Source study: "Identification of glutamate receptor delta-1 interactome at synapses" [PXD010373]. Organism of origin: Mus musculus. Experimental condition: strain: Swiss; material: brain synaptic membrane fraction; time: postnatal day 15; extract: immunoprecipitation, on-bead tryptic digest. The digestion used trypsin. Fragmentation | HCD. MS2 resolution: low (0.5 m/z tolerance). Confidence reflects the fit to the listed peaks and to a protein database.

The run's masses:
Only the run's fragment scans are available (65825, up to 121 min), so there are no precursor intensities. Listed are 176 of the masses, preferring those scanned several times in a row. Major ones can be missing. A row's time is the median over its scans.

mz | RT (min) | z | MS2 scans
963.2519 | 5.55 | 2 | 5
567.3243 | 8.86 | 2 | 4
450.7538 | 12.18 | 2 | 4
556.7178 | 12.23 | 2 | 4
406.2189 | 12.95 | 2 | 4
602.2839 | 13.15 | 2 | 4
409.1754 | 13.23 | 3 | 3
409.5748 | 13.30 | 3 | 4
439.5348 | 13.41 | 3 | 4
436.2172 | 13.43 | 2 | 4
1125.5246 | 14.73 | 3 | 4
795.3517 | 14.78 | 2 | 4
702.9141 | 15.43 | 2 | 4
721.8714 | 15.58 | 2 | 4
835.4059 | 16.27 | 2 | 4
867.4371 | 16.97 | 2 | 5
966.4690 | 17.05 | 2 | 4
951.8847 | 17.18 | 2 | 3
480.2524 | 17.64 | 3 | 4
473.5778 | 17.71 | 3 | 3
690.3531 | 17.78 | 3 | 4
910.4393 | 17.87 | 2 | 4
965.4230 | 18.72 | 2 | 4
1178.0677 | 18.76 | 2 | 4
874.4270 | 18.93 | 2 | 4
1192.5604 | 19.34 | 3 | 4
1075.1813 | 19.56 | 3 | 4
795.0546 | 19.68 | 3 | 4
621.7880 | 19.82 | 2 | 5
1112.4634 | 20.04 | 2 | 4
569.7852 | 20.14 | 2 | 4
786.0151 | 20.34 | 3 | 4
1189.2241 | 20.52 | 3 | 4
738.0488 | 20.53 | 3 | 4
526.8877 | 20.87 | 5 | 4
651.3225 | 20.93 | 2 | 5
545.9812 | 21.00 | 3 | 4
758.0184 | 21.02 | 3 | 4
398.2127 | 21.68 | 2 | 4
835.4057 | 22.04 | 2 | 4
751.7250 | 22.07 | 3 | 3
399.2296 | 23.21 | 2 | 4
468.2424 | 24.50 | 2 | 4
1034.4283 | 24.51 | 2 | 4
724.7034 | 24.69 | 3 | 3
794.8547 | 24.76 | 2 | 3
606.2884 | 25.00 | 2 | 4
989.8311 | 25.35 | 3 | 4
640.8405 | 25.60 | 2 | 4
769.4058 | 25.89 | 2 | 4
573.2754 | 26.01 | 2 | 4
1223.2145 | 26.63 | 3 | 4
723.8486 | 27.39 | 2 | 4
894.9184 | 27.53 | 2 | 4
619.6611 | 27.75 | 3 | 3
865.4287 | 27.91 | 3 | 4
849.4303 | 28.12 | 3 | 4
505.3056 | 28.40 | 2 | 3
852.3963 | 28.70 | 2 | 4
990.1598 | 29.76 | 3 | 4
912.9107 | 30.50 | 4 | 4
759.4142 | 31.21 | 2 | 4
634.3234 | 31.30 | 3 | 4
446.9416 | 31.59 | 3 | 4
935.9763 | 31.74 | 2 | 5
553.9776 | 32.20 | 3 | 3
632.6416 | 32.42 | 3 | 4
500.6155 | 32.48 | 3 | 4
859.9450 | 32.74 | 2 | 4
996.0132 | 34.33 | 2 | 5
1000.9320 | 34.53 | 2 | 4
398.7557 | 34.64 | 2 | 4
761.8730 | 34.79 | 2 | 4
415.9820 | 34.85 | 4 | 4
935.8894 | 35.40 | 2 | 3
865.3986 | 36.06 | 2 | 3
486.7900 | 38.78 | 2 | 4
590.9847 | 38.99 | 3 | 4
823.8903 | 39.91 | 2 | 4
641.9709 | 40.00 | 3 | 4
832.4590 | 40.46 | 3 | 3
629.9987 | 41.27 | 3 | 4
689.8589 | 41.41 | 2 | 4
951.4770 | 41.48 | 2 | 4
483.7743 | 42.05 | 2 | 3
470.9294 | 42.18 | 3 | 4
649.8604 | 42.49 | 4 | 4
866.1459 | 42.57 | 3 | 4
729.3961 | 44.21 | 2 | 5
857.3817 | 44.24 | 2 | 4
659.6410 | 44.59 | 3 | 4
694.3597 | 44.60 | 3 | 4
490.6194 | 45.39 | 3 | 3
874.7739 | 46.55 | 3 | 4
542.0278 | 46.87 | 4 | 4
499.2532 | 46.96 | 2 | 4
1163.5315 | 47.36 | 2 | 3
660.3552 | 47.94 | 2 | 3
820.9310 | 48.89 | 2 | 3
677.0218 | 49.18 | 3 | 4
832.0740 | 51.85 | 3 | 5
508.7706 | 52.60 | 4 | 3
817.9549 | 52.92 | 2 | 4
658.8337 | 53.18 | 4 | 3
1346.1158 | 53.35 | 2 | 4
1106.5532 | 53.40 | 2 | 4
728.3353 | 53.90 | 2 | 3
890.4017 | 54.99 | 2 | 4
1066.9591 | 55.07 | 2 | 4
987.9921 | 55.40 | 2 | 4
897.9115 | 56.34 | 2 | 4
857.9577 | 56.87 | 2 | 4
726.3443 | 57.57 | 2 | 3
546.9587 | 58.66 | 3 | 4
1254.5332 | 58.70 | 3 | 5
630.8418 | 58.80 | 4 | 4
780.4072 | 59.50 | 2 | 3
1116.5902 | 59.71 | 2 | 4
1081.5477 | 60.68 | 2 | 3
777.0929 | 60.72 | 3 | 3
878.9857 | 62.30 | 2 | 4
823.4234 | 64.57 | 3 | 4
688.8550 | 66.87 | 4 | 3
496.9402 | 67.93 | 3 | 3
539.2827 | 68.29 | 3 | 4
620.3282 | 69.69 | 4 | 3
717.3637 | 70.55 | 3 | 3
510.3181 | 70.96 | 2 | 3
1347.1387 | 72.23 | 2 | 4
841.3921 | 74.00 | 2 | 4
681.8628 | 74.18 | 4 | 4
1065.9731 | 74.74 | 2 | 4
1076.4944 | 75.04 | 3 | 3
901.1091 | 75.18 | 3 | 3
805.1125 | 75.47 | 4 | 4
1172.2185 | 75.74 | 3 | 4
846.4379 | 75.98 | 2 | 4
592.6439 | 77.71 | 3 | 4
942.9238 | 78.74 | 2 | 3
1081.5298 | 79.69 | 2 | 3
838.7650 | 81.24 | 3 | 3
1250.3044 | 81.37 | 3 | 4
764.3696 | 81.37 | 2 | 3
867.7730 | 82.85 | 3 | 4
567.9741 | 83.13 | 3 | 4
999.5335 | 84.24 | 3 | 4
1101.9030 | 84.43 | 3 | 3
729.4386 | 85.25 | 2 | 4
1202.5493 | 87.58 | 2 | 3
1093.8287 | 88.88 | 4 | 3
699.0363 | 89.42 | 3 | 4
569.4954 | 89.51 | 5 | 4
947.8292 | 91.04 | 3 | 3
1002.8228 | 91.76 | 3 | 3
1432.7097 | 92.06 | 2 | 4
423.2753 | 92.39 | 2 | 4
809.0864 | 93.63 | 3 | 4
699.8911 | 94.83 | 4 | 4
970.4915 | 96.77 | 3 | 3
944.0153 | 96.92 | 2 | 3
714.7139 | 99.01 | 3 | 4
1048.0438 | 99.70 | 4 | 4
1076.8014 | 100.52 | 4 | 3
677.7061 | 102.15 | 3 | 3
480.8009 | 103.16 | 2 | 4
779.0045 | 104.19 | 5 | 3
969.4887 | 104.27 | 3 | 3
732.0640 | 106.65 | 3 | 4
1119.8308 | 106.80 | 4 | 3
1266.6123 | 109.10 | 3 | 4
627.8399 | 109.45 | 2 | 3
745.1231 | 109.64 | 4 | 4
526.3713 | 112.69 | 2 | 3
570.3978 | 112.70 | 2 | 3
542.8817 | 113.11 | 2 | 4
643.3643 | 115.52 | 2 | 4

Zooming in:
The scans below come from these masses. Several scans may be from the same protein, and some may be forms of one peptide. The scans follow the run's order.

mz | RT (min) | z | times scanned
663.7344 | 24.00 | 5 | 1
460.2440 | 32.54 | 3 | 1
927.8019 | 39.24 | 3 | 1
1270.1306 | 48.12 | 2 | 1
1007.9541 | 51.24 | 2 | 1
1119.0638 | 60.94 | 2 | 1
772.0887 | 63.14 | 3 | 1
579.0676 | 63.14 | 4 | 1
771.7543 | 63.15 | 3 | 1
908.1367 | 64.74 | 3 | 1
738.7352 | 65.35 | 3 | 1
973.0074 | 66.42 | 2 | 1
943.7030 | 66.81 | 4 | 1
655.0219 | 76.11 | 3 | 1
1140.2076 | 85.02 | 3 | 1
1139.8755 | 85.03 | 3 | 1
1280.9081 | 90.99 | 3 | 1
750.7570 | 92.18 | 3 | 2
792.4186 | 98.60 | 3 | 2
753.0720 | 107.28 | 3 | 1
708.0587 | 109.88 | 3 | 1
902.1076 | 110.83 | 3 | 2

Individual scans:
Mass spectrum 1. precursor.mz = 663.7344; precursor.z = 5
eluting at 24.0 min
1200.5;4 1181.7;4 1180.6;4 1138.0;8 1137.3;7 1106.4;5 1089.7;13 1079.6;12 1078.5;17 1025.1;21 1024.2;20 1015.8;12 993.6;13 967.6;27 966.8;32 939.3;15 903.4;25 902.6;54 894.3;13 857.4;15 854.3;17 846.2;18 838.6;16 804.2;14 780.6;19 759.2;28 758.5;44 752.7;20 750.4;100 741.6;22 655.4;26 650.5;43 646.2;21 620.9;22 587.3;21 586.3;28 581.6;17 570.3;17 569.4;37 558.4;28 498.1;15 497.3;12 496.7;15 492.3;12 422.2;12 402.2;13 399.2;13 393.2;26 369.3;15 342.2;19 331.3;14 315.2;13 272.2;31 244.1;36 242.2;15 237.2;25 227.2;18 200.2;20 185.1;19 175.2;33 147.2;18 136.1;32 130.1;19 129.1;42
Fragment ions:
129.1  y1-H2O
147.2  y1
175.2  a2
185.1  b2-H2O
227.2  y2-NH3
244.1  y2
315.2  y3
331.3  b3
402.2  b4
497.3  b5-H2O or y9 2+
498.1  b5-NH3
586.3  b6
655.4  y12 2+
758.5  y22 3+
780.6  y7
854.3  y16 2+
902.6  y17 2+
966.8  y19 2+
1024.2  y20 2+
1137.3  y22 2+
Match: MAQALALQAGSPEDGAPPRGSESTPDSLHKAPK, 0.90
Protein: Liprin-alpha-3 (Ppfia3, P60469)

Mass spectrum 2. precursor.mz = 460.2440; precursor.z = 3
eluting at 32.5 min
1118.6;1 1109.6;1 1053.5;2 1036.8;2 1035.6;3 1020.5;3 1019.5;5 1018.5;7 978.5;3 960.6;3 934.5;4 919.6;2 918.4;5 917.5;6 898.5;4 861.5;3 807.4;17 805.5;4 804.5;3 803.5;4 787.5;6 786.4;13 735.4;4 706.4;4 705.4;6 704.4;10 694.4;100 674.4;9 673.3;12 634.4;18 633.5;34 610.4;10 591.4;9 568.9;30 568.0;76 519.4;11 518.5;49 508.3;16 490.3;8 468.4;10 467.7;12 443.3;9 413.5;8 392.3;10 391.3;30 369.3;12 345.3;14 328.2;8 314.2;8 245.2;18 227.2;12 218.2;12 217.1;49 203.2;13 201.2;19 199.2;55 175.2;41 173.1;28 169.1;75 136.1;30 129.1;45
Fragment ions:
175.2  y1
217.1  a2
227.2  b2-H2O
245.2  b2
345.3  b6 2+
443.3  y3-NH3
467.7  y7 2+
518.5  y8 2+
568.0  y9 2+
633.5  y10 2+
673.3  y5-NH3
786.4  y6-NH3
787.5  y6-NH3 isotope
803.5  y6
917.5  y7-NH3
934.5  y7
1018.5  y8-NH3
1019.5  y8-NH3 isotope
1035.6  y8
Match: LMVTMLTERER, 0.99
Protein: Liprin-alpha-3 (Ppfia3, P60469)

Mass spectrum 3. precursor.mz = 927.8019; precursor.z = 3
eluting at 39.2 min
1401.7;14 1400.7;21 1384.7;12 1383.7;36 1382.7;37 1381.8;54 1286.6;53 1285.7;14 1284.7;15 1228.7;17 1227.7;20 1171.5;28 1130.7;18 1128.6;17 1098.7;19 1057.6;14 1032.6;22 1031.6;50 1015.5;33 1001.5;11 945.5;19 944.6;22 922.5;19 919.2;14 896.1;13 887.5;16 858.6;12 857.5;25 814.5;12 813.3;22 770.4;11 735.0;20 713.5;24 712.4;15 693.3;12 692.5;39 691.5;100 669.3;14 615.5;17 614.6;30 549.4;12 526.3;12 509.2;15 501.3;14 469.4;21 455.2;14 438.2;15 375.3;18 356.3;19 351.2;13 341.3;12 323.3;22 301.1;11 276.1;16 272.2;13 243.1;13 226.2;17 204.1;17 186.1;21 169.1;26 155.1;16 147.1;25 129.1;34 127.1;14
Fragment ions:
129.1  y1-H2O
147.1  y1
226.2  b2-NH3
243.1  b2
276.1  y2
356.3  b3
375.3  y3
469.4  b4
614.6  y12 2+
691.5  y14 2+
713.5  y6
735.0  y15 2+
770.4  b7 or y16 2+
857.5  y8 or b8
944.6  y9
1031.6  y10
1032.6  y10 isotope
1057.6  b10
1128.6  b11
1130.7  y11
1227.7  y12
1228.7  y12 isotope
1284.7  y13
1381.8  y14
1382.7  y14 isotope
1400.7  b14
1401.7  b14 isotope
Match: NKIIADDSEAANASPGPVSSGSPLQVEK, 0.99
Protein: A-kinase anchor protein SPHKAP (Sphkap, Q6NSW3)

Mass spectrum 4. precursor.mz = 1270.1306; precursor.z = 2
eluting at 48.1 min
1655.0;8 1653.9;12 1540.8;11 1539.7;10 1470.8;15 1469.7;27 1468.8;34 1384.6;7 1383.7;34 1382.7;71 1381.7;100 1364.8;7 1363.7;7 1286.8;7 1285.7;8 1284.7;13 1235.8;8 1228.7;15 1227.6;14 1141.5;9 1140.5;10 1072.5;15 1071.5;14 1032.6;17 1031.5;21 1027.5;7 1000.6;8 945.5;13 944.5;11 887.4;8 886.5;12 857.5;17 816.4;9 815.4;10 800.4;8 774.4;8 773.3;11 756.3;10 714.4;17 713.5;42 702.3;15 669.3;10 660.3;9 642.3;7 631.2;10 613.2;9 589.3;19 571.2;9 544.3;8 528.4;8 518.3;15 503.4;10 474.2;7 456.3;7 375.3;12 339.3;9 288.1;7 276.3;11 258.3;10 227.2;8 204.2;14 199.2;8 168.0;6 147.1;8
Relative to scan 3, this peptide measures about 242.14 Da lighter. Shared peaks include that scan's y1, y2, y3, y6, y9, y10, y13 and y14. Shifted by that mass: that scan's b4 to 227.2 (b2 here), b10 to 815.4 (b8 here), b11 to 886.5 (b9 here).
Fragment ions:
147.1  y1
199.2  a2
227.2  b2
276.3  y2
375.3  y3
503.4  y4
528.4  b5
713.5  y6
714.4  y6 isotope
800.4  y7
815.4  b8
857.5  y8
886.5  b9
887.4  b9 isotope
944.5  y9
1000.6  b10
1031.5  y10
1032.6  y10 isotope
1071.5  b11
1140.5  b12-H2O
1227.6  y12 or a13
1284.7  y13
1285.7  y13 isotope
1363.7  y14-H2O
1381.7  y14
1382.7  y14 isotope
1468.8  y15
1469.7  y15 isotope
1539.7  y16
1540.8  y16 isotope
1653.9  y17
1655.0  y17 isotope
Match: IIADDSEAANASPGPVSSGSPLQVEK, 0.99
Protein: A-kinase anchor protein SPHKAP (Sphkap, Q6NSW3)

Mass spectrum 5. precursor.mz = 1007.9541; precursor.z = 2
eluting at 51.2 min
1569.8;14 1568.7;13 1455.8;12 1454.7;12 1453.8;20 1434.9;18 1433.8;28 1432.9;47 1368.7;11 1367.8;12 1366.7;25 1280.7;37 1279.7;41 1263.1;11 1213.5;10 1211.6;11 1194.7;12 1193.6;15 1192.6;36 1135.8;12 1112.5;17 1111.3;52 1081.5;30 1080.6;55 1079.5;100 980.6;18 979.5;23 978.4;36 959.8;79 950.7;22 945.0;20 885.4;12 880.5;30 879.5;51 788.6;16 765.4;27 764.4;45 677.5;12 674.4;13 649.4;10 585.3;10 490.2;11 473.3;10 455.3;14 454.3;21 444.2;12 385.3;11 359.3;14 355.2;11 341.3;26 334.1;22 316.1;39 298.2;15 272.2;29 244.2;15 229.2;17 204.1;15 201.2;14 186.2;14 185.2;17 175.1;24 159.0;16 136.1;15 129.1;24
Fragment ions:
175.1  y1
201.2  a2
229.2  b2
272.2  y2
298.2  b3-H2O
316.1  b3
341.3  y3-H2O
359.3  y3
473.3  y4
490.2  y9 2+
649.4  b6
677.5  y6
764.4  y7
765.4  y7 isotope
879.5  y8
880.5  y8 isotope
978.4  y9
979.5  y9 isotope
1079.5  y10
1080.6  y10 isotope
1192.6  y11
1193.6  y11 isotope
1279.7  y12
1280.7  y12 isotope
1366.7  y13
1367.8  y13 isotope
1453.8  y14
1454.7  y14 isotope
1568.7  y15
1569.8  y15 isotope
Match: LDSMDSSSITVDSGFNSPR, 0.99
Protein: Storkhead-box protein 2 (Stox2, Q499E5)

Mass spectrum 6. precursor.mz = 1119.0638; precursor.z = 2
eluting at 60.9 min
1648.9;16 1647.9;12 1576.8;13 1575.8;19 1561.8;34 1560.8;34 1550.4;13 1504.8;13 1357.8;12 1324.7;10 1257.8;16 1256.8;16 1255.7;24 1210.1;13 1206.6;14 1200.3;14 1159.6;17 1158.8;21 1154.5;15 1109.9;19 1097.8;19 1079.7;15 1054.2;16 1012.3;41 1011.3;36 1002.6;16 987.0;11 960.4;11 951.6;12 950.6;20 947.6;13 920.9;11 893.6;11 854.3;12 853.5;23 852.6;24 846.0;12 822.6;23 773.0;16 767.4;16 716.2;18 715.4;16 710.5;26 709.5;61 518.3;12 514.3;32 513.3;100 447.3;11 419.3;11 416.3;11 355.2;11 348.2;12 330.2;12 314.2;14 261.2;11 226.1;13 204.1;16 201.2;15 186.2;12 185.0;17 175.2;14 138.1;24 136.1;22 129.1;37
Fragment ions:
175.2  y1
201.2  b2
314.2  b3
416.3  y4
513.3  y5
514.3  y5 isotope
709.5  y7
710.5  y7 isotope
822.6  y8
893.6  y9
950.6  y10
951.6  y10 isotope
1159.6  b10
1206.6  y12
1560.8  y15
1561.8  y15 isotope
1647.9  y16
Match: AELFESPQEQQGALPVPGPSR, 0.99
Protein: DENN domain-containing protein 4B (Dennd4b, Q3U1Y4)

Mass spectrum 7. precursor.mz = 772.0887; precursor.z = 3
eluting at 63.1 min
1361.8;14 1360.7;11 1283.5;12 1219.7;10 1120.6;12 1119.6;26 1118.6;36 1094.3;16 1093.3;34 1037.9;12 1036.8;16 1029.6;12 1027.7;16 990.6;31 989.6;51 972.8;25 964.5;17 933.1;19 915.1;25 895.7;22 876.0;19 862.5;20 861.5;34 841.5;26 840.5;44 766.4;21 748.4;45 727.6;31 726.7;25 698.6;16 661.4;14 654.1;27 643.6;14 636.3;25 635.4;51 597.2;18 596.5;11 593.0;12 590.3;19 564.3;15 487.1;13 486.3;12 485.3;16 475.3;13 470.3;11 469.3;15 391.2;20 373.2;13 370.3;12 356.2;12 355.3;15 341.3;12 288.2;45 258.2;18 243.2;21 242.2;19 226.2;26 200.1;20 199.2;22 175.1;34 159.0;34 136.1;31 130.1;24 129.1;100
Fragment ions:
175.1  y1
242.2  b2
243.2  b4 2+
370.3  b3
485.3  b4
564.3  y4
597.2  b5-NH3
635.4  y5
636.3  y5 isotope
654.1  b11-H2O 2+
748.4  y6
840.5  b7
841.5  b7 isotope
861.5  y7
862.5  y7 isotope
915.1  y15 2+
972.8  y16 2+
989.6  y8
990.6  y8 isotope
1027.7  y17-H2O 2+
1036.8  y17 2+
1093.3  y18 2+
1118.6  y9
1119.6  y9 isotope
1360.7  y11
Match: KLQDELLLNKEQLLAEMER as its M+1 isotope, 0.99
Protein: Liprin-alpha-3 (Ppfia3, P60469)

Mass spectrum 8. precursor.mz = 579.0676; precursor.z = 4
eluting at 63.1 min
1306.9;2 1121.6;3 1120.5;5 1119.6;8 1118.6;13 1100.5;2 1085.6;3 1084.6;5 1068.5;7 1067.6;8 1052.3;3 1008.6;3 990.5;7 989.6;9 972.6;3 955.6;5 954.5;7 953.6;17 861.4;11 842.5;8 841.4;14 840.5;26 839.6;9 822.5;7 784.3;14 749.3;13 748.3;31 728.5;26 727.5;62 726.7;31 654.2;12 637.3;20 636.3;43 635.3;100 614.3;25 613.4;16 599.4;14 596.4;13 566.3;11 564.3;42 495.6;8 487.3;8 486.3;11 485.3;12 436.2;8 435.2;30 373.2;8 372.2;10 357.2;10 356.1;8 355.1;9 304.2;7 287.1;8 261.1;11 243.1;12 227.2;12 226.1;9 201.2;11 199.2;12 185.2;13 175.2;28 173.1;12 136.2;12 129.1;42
Fragment ions:
175.2  y1
243.1  b4 2+
287.1  y2-NH3
304.2  y2
435.2  y3
436.2  y3 isotope
485.3  b4
564.3  y4
596.4  b5-H2O
614.3  b5
635.3  y5
636.3  y5 isotope
726.7  b12 2+
748.3  y6
749.3  y6 isotope
822.5  b7-H2O
840.5  b7
841.4  b7 isotope
861.4  y7
953.6  b8
954.5  b8 isotope
989.6  y8
990.5  y8 isotope
1067.6  b9
1118.6  y9
1119.6  y9 isotope
1306.9  b11-H2O
Match: KLQDELLLNKEQLLAEMER, 0.99
Protein: Liprin-alpha-3 (Ppfia3, P60469)

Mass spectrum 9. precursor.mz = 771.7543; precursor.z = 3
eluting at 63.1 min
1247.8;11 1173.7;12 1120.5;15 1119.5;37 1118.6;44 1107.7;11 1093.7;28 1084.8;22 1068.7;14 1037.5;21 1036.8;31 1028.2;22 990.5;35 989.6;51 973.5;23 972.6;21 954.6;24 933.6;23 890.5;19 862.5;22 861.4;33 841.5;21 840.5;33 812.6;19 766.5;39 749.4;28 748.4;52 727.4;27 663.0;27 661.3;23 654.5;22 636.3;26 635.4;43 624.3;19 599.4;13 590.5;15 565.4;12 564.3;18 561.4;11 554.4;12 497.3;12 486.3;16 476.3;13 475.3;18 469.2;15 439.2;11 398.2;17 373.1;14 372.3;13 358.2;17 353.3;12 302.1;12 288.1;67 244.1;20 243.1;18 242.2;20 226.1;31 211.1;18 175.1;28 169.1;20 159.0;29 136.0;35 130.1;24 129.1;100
The same neutral mass as scan 8, at another charge and at about the same time. The peaks in common include that scan's b7, y1, y4, y5, y6, y7, y8 and y9.
Fragment ions:
175.1  y1
242.2  b2
353.3  b3-NH3
564.3  y4
635.4  y5
663.0  b11 2+
727.4  b6
748.4  y6
749.4  y6 isotope
840.5  b7
841.5  b7 isotope
861.4  y7
862.5  y7 isotope
972.6  y16 2+
989.6  y8
990.5  y8 isotope
1036.8  y17 2+
1118.6  y9
1119.5  y9 isotope
Match: KLQDELLLNKEQLLAEMER, 0.99
Protein: Liprin-alpha-3 (Ppfia3, P60469)

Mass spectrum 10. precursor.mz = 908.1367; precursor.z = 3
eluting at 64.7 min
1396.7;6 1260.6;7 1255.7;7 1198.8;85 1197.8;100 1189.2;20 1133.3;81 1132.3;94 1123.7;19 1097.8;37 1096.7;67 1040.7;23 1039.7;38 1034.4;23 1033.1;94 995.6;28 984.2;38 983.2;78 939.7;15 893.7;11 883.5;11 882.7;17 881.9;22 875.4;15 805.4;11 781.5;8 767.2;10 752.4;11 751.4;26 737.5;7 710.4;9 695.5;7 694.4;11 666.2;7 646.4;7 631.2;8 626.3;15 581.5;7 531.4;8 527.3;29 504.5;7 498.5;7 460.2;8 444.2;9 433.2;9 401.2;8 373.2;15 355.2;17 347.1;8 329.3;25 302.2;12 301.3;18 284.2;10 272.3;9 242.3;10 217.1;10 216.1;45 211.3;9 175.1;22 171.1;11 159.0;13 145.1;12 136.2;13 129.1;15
Fragment ions:
145.1  b2
175.1  y1
216.1  b3
301.3  a4
329.3  b4
460.2  b5
531.4  b6
646.4  y11 2+
710.4  y12 2+
767.2  y13 2+
881.9  y15 2+
893.7  y8
939.7  y16 2+
983.2  y17 2+
1039.7  y18 2+
1096.7  y19 2+
1132.3  y20 2+
1197.8  y21 2+
Match: SGAIMANLSDTEIQREIGISNPLHR, 0.99
Protein: Liprin-alpha-3 (Ppfia3, P60469)

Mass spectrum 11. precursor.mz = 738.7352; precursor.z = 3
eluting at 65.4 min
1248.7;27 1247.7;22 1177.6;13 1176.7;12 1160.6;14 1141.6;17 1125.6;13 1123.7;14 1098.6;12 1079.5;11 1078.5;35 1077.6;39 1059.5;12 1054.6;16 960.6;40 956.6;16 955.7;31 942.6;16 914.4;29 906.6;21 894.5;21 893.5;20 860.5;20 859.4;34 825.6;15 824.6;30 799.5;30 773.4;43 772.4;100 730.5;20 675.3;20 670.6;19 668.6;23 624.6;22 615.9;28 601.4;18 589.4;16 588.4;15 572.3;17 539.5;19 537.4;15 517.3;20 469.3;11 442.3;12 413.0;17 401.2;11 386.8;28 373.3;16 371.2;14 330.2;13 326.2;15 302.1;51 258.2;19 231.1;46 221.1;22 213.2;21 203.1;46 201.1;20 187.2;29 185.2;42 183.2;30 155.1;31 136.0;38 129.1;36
Fragment ions:
136.0  b2 2+
386.8  y8 2+
413.0  b7 2+
517.3  y5
537.4  y11 2+
539.5  a5
588.4  y6
675.3  y7
772.4  y8
773.4  y8 isotope
824.6  b7 or y16 2+
859.4  y9
860.5  y9 isotope
955.7  b8
956.6  b8 isotope
960.6  y10
1054.6  b9
1123.7  b10-H2O
1141.6  b10
1160.6  y12
Match: LRLAIQEMVSLTSPSAPASSR, 0.99
Protein: Liprin-alpha-3 (Ppfia3, P60469)

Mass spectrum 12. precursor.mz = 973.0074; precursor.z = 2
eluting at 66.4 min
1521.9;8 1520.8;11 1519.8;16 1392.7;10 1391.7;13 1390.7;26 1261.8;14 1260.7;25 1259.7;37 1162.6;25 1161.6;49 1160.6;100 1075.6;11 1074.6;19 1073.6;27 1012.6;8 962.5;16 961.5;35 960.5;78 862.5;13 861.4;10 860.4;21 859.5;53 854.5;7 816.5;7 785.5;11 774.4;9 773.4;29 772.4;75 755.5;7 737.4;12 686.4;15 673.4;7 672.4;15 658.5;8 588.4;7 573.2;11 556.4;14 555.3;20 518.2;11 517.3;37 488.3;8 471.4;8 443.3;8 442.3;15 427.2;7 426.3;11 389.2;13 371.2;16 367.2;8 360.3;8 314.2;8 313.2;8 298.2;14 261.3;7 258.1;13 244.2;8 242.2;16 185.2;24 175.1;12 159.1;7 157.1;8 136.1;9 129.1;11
Compared with scan 11, this peptide measures about 269.18 Da lighter. Shared peaks include that scan's y5, y6, y8, y9, y10 and y12. Moved by the same mass: scan 11's b8 to 686.4 (b6 here), b9 to 785.5 (b7 here).
Fragment ions:
157.1  a2 or y1-H2O
175.1  y1
185.2  b2
244.2  y2-H2O
298.2  b3
426.3  b4
517.3  y5
518.2  y5 isotope
555.3  b5
588.4  y6
658.5  a6
686.4  b6
755.5  y8-NH3
772.4  y8
773.4  y8 isotope
785.5  b7
854.5  b8-H2O
859.5  y9
860.4  y9 isotope
960.5  y10
961.5  y10 isotope
1073.6  y11
1074.6  y11 isotope
1160.6  y12
1161.6  y12 isotope
1259.7  y13
1260.7  y13 isotope
1390.7  y14
1391.7  y14 isotope
1519.8  y15
1520.8  y15 isotope
Match: LAIQEMVSLTSPSAPASSR, 0.99
Protein: Liprin-alpha-3 (Ppfia3, P60469)

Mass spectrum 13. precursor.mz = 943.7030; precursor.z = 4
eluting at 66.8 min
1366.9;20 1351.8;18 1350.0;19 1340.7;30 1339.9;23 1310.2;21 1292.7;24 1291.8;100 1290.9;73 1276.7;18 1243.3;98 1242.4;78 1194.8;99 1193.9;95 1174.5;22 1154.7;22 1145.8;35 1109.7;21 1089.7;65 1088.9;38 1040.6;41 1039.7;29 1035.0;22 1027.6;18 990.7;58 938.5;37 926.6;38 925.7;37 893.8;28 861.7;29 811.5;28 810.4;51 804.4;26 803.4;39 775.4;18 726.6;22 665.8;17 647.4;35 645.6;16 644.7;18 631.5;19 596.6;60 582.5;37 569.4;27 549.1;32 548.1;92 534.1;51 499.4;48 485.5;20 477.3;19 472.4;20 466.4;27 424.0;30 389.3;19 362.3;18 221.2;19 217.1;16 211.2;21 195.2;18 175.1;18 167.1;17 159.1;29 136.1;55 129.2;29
Fragment ions:
129.2  y1-H2O
136.1  Y immonium
217.1  y2-NH3
221.2  b2
362.3  y3
477.3  y4
499.4  b9 2+
548.1  b10 2+
596.6  b11 2+
647.4  y6
775.4  a7
803.4  b7
804.4  b7 isotope
810.4  y7
811.5  y7 isotope
925.7  y26 3+
1040.6  y9
1174.5  b11-NH3
1193.9  y22 2+
1242.4  y23 2+
1290.9  y24 2+
1350.0  y12
Match: YGPQYGHPPPPPPPPDYGPHADSPVLMVYGLDQSK as its M+1 isotope, 0.45; or YGPQ(deam)YGHPPPPPPPPDYGPHADSPVLMVYGLDQSK, 0.05
Either deamidation, or the instrument picked a heavier isotope.
Protein: Heterogeneous nuclear ribonucleoprotein L (Hnrnpl, Q8R081), if the peptide is right

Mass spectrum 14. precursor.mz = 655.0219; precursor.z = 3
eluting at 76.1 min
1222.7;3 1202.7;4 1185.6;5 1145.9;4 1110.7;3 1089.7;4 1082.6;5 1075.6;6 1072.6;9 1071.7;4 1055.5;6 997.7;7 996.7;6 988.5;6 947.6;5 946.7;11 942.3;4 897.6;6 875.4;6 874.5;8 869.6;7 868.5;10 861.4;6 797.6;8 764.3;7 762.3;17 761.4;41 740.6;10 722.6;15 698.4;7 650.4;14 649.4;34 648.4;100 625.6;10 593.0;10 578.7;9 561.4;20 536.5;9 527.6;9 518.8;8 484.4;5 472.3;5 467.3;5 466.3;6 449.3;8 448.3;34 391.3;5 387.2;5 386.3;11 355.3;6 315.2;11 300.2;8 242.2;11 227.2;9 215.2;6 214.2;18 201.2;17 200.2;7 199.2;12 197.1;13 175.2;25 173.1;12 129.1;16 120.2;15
Fragment ions:
120.2  F immonium
175.2  y1
214.2  a2
242.2  b2
355.3  b3
391.3  y3
448.3  y4
449.3  y4 isotope
466.3  b4-H2O
484.4  b4
536.5  b9-H2O 2+
561.4  y5
593.0  b10-H2O 2+
648.4  y6
649.4  y6 isotope
740.6  y13 2+
761.4  y7
762.3  y7 isotope
874.5  y8
875.4  y8 isotope
988.5  y9
1071.7  b9-H2O
1072.6  b9-NH3
1075.6  y10
1089.7  b9
1185.6  b10-NH3
1202.7  b10
1222.7  y11
Match: QLLEKEFSNLISLGTDR, 0.99
Protein: Liprin-alpha-3 (Ppfia3, P60469)

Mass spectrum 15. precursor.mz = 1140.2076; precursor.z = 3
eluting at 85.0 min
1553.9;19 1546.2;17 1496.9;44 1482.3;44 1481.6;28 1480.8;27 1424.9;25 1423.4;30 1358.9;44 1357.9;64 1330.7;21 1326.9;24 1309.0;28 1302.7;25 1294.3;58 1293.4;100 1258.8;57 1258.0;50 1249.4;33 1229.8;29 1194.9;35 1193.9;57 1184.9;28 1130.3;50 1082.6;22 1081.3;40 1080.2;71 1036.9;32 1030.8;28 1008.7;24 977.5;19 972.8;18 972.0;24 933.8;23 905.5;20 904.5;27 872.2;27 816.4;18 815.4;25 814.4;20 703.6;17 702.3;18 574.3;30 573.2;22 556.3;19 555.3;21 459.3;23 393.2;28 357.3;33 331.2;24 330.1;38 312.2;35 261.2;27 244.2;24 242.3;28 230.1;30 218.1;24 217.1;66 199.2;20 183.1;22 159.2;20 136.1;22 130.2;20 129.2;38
Fragment ions:
129.2  y1-H2O
199.2  b2-H2O
217.1  b2
312.2  b3-H2O
330.1  b3
459.3  y4
555.3  b5-H2O
573.2  b5
574.3  y5
702.3  y6
815.4  y7
872.2  y15 2+
904.5  b8
972.0  y17 2+
1036.9  y18 2+
1080.2  y19 2+
1193.9  y21 2+
1258.0  y22 2+
1293.4  y23 2+
1357.9  y24 2+
1423.4  y25 2+
Match: SELQDMEAQQVSEAESAREQLQDLQDQIAK as its M+1 isotope, 0.85
Protein: Golgin subfamily A member 5 (Golga5, Q9QYE6)

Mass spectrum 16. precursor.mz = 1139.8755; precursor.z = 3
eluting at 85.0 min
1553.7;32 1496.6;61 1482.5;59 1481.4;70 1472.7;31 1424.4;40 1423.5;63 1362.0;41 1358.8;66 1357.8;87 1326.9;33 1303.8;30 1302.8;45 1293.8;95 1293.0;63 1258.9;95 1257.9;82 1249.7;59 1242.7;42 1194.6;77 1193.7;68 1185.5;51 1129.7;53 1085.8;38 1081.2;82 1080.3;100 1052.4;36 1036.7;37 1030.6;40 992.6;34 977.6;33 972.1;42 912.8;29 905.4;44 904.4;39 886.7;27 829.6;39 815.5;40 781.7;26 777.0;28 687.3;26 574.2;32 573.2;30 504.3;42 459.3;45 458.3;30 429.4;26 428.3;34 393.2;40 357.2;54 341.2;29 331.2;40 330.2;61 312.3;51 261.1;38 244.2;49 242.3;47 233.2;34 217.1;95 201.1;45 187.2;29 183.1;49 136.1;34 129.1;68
Fragment ions:
129.1  y1-H2O
217.1  b2
330.2  b3
458.3  b4
459.3  y4
573.2  b5
574.2  y5
687.3  b6-NH3
815.5  y7
904.4  b8
972.1  y17 2+
1036.7  y18 2+
1080.3  y19 2+
1129.7  y20 2+
1193.7  y21 2+
1257.9  y22 2+
1293.0  y23 2+ or b23-H2O 2+
1357.8  y24 2+
1423.5  y25 2+
Match: SELQDMEAQQVSEAESAREQLQDLQDQIAK, 0.99
Protein: Golgin subfamily A member 5 (Golga5, Q9QYE6)

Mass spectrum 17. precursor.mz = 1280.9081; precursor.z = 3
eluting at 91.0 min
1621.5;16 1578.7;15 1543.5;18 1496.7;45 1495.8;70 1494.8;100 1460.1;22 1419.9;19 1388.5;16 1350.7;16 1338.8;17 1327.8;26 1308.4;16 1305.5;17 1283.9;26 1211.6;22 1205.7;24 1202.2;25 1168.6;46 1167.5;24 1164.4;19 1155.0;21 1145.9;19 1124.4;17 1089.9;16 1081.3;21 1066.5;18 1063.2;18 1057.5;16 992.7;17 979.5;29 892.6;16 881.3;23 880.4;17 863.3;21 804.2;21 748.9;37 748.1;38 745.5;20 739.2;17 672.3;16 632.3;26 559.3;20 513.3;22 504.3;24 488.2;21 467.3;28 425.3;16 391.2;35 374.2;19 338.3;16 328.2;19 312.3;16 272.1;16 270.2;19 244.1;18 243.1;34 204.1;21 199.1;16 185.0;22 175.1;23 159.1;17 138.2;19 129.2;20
Fragment ions:
159.1  W immonium
175.1  y1
374.2  y3-NH3
391.2  y3
504.3  y4
632.3  y5
745.5  y6
748.1  y13 2+
979.5  y8
1066.5  y9
1164.4  b22-H2O 2+
1167.5  y10
1494.8  y13
1495.8  y13 isotope
Match: NPPSSSEESTGSWSQLANEEDIPDDTSSFLQLSER as its M+1 isotope, 0.85
Protein: A-kinase anchor protein SPHKAP (Sphkap, Q6NSW3)

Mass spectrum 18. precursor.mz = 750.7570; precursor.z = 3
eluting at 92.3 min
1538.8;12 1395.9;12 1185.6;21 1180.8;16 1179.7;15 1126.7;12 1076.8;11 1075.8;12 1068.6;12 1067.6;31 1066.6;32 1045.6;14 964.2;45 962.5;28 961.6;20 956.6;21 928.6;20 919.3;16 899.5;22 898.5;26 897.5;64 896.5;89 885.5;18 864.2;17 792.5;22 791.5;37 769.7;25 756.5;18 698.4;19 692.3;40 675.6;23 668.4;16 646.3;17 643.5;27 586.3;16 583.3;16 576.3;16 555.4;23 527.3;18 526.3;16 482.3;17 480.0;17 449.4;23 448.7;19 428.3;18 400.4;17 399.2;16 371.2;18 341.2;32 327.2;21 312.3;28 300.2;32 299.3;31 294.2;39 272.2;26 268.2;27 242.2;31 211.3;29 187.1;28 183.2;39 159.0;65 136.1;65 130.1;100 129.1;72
Fragment ions:
129.1  y1-H2O
130.1  y1-NH3
136.1  Y immonium
159.0  W immonium
268.2  b3-H2O
400.4  y6 2+
448.7  y7 2+
527.3  b10-H2O 2+
583.3  b5-NH3
698.4  y5 or y12 2+
756.5  a7
769.7  y14 2+
896.5  y7
897.5  y7 isotope
919.3  y16 2+
1066.6  y9
1179.7  y10
1395.9  y12
Match: ATLQWIAASELGIPTIYFKK, 0.90
Protein: A-kinase anchor protein SPHKAP (Sphkap, Q6NSW3)

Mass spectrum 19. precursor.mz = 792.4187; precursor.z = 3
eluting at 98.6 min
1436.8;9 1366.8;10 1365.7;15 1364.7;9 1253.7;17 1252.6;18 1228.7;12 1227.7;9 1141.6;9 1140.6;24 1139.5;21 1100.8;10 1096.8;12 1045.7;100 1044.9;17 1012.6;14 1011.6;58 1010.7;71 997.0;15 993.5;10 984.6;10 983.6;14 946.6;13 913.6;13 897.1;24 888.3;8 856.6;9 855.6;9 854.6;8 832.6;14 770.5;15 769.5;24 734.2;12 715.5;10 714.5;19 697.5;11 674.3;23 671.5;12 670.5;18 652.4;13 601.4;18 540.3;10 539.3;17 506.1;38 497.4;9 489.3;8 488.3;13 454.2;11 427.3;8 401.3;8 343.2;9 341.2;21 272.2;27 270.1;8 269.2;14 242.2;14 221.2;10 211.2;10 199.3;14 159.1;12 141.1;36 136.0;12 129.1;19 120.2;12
Fragment ions:
141.1  b2-H2O
159.1  b2
269.2  b3-H2O
272.2  y2
401.3  y3
497.4  b11-H2O 2+ or y4-NH3
506.1  b11 2+
652.4  y6-H2O
670.5  y6
854.6  y8
983.6  y9
984.6  y9 isotope
993.5  b11-H2O
997.0  y19 2+
1096.8  y10
1227.7  y11
1364.7  y12
Match: GTQPTVEAGVAHMIEALGVLEPR, 0.99
Protein: DENN domain-containing protein 4B (Dennd4b, Q3U1Y4)

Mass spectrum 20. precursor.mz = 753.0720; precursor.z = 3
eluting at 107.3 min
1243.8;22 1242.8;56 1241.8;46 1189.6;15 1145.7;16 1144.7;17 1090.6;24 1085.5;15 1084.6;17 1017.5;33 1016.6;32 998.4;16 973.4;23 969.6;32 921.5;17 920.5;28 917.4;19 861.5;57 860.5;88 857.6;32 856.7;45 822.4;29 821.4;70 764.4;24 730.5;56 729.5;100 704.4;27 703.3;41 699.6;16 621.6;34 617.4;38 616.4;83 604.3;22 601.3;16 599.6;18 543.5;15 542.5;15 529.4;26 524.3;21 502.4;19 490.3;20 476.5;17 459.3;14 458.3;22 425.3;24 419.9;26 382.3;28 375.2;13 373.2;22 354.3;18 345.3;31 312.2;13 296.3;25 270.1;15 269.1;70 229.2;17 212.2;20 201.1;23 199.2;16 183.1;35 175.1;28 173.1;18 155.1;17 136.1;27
Fragment ions:
136.1  Y immonium
173.1  a2 or y3 2+
175.1  y1
201.1  b2
296.3  b3-H2O
345.3  y3
458.3  y4
529.4  y5
616.4  y6
617.4  y6 isotope
621.6  y12 2+
699.6  b13 2+
729.5  y7
730.5  y7 isotope
821.4  b15 2+
860.5  y8
861.5  y8 isotope
917.4  b8
1016.6  b9
1144.7  y11
1241.8  y12
Match: VTLPNYDNVPGNLMLSALGLR, 0.99
Protein: CAP-Gly domain-containing linker protein 3 (Clip3, B9EHT4)

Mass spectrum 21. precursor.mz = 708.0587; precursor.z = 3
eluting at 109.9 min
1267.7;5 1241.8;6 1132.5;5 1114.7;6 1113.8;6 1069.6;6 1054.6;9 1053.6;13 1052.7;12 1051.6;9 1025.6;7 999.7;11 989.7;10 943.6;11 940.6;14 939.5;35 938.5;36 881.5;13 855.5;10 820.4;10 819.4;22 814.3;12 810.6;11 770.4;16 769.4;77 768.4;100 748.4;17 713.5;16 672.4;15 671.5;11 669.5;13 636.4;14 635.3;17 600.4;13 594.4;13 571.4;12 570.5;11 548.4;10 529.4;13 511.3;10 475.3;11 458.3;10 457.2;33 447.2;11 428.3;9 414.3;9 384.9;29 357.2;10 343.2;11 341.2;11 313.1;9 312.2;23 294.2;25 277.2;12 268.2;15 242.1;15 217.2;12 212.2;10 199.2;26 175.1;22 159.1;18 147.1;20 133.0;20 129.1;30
Compared with scan 18, the neutral mass is about 128.09 Da lighter. Moved by the same mass, divided by the ion's charge: scan 18's y7 to 768.4 (y6 here), y7 2+ to 384.9 (y6 2+ here), y9 to 938.5 (y8 here), y10 to 1051.6 (y9 here), y12 to 1267.7 (y11 here).
Fragment ions:
129.1  y1-H2O
147.1  y1
159.1  W immonium
268.2  b3-H2O
294.2  y2
384.9  y6 2+
414.3  b4
457.2  y3
458.3  y3 isotope
570.5  y4
600.4  b5
671.5  y5
713.5  b6
768.4  y6
855.5  b8
881.5  y7
938.5  y8
1051.6  y9
1241.8  b12
1267.7  y11
Match: ATLQWIAASELGIPTIYFK, 0.99
Protein: A-kinase anchor protein SPHKAP (Sphkap, Q6NSW3)

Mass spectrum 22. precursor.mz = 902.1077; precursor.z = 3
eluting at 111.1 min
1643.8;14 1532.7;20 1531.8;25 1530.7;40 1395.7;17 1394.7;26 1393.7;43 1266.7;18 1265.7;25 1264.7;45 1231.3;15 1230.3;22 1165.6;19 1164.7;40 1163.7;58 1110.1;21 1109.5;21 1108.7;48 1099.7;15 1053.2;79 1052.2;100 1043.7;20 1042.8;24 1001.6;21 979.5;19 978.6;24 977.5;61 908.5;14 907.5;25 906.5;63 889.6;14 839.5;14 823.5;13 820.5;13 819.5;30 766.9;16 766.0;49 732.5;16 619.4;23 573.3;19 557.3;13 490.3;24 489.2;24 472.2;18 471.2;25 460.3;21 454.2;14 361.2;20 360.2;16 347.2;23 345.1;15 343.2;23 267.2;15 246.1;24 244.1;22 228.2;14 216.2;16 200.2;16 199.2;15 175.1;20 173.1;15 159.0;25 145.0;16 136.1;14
Fragment ions:
145.0  b2
159.0  W immonium
175.1  y1
228.2  b3-H2O
246.1  b3
361.2  b4
471.2  b5-H2O
489.2  b5
490.3  y4
619.4  y5
732.5  y6
766.0  y13 2+
819.5  y7
820.5  y7 isotope
906.5  y8
907.5  y8 isotope
977.5  y9
978.6  y9 isotope
1001.6  y17 2+
1052.2  y18 2+
1108.7  y19 2+
1163.7  y10
1164.7  y10 isotope
1230.3  y21 2+
1264.7  y11
1393.7  y12
1394.7  y12 isotope
1530.7  y13
1531.8  y13 isotope
1643.8  y14
Match: SGTDQITNMLIHETWASSIEALMR, 0.99
Protein: A-kinase anchor protein SPHKAP (Sphkap, Q6NSW3)

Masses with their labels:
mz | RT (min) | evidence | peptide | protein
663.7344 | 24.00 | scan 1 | MAQALALQAGSPEDGAPPRGSESTPDSLHKAPK | Ppfia3
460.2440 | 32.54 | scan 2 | LMVTMLTERER | Ppfia3
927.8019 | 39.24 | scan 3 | NKIIADDSEAANASPGPVSSGSPLQVEK | Sphkap
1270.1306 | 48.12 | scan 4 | IIADDSEAANASPGPVSSGSPLQVEK | Sphkap
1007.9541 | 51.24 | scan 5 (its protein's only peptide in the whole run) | LDSMDSSSITVDSGFNSPR | Stox2 (rests on one peptide)
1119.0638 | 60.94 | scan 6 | AELFESPQEQQGALPVPGPSR | Dennd4b
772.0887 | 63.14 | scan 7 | KLQDELLLNKEQLLAEMER as its M+1 isotope | Ppfia3
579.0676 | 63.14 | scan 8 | KLQDELLLNKEQLLAEMER | Ppfia3
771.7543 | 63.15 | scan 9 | KLQDELLLNKEQLLAEMER | Ppfia3
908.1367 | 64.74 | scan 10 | SGAIMANLSDTEIQREIGISNPLHR | Ppfia3
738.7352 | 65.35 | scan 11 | LRLAIQEMVSLTSPSAPASSR | Ppfia3
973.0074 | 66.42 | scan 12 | LAIQEMVSLTSPSAPASSR | Ppfia3
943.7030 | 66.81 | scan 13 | YGPQYGHPPPPPPPPDYGPHADSPVLMVYGLDQSK as its M+1 isotope (only a guess) | Hnrnpl, if the peptide is right
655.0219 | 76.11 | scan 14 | QLLEKEFSNLISLGTDR | Ppfia3
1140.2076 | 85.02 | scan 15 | SELQDMEAQQVSEAESAREQLQDLQDQIAK as its M+1 isotope | Golga5
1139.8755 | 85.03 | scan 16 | SELQDMEAQQVSEAESAREQLQDLQDQIAK | Golga5
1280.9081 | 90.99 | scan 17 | NPPSSSEESTGSWSQLANEEDIPDDTSSFLQLSER as its M+1 isotope | Sphkap
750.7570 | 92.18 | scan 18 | ATLQWIAASELGIPTIYFKK | Sphkap
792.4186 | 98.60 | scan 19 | GTQPTVEAGVAHMIEALGVLEPR | Dennd4b
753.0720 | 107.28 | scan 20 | VTLPNYDNVPGNLMLSALGLR | Clip3
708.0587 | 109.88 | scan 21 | ATLQWIAASELGIPTIYFK | Sphkap
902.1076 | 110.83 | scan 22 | SGTDQITNMLIHETWASSIEALMR | Sphkap

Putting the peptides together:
- Scans 1, 2, 7, 8, 9, 10, 11, 12 and 14: 7 peptides of Liprin-alpha-3 (Ppfia3, P60469). These scans cover residues 31-41, 471-489, 727-759, 867-891, 894-914 and 1098-1114 of its 1194 residues.
- Scans 3, 4, 17, 18, 21 and 22: 6 peptides of A-kinase anchor protein SPHKAP (Sphkap, Q6NSW3). These scans cover residues 1281-1304, 1306-1333, 1495-1529 and 1613-1632 of its 1687 residues.
- Scans 6 and 19: 2 peptides of DENN domain-containing protein 4B (Dennd4b, Q3U1Y4). These scans cover residues 711-731 and 967-989 of its 1499 residues.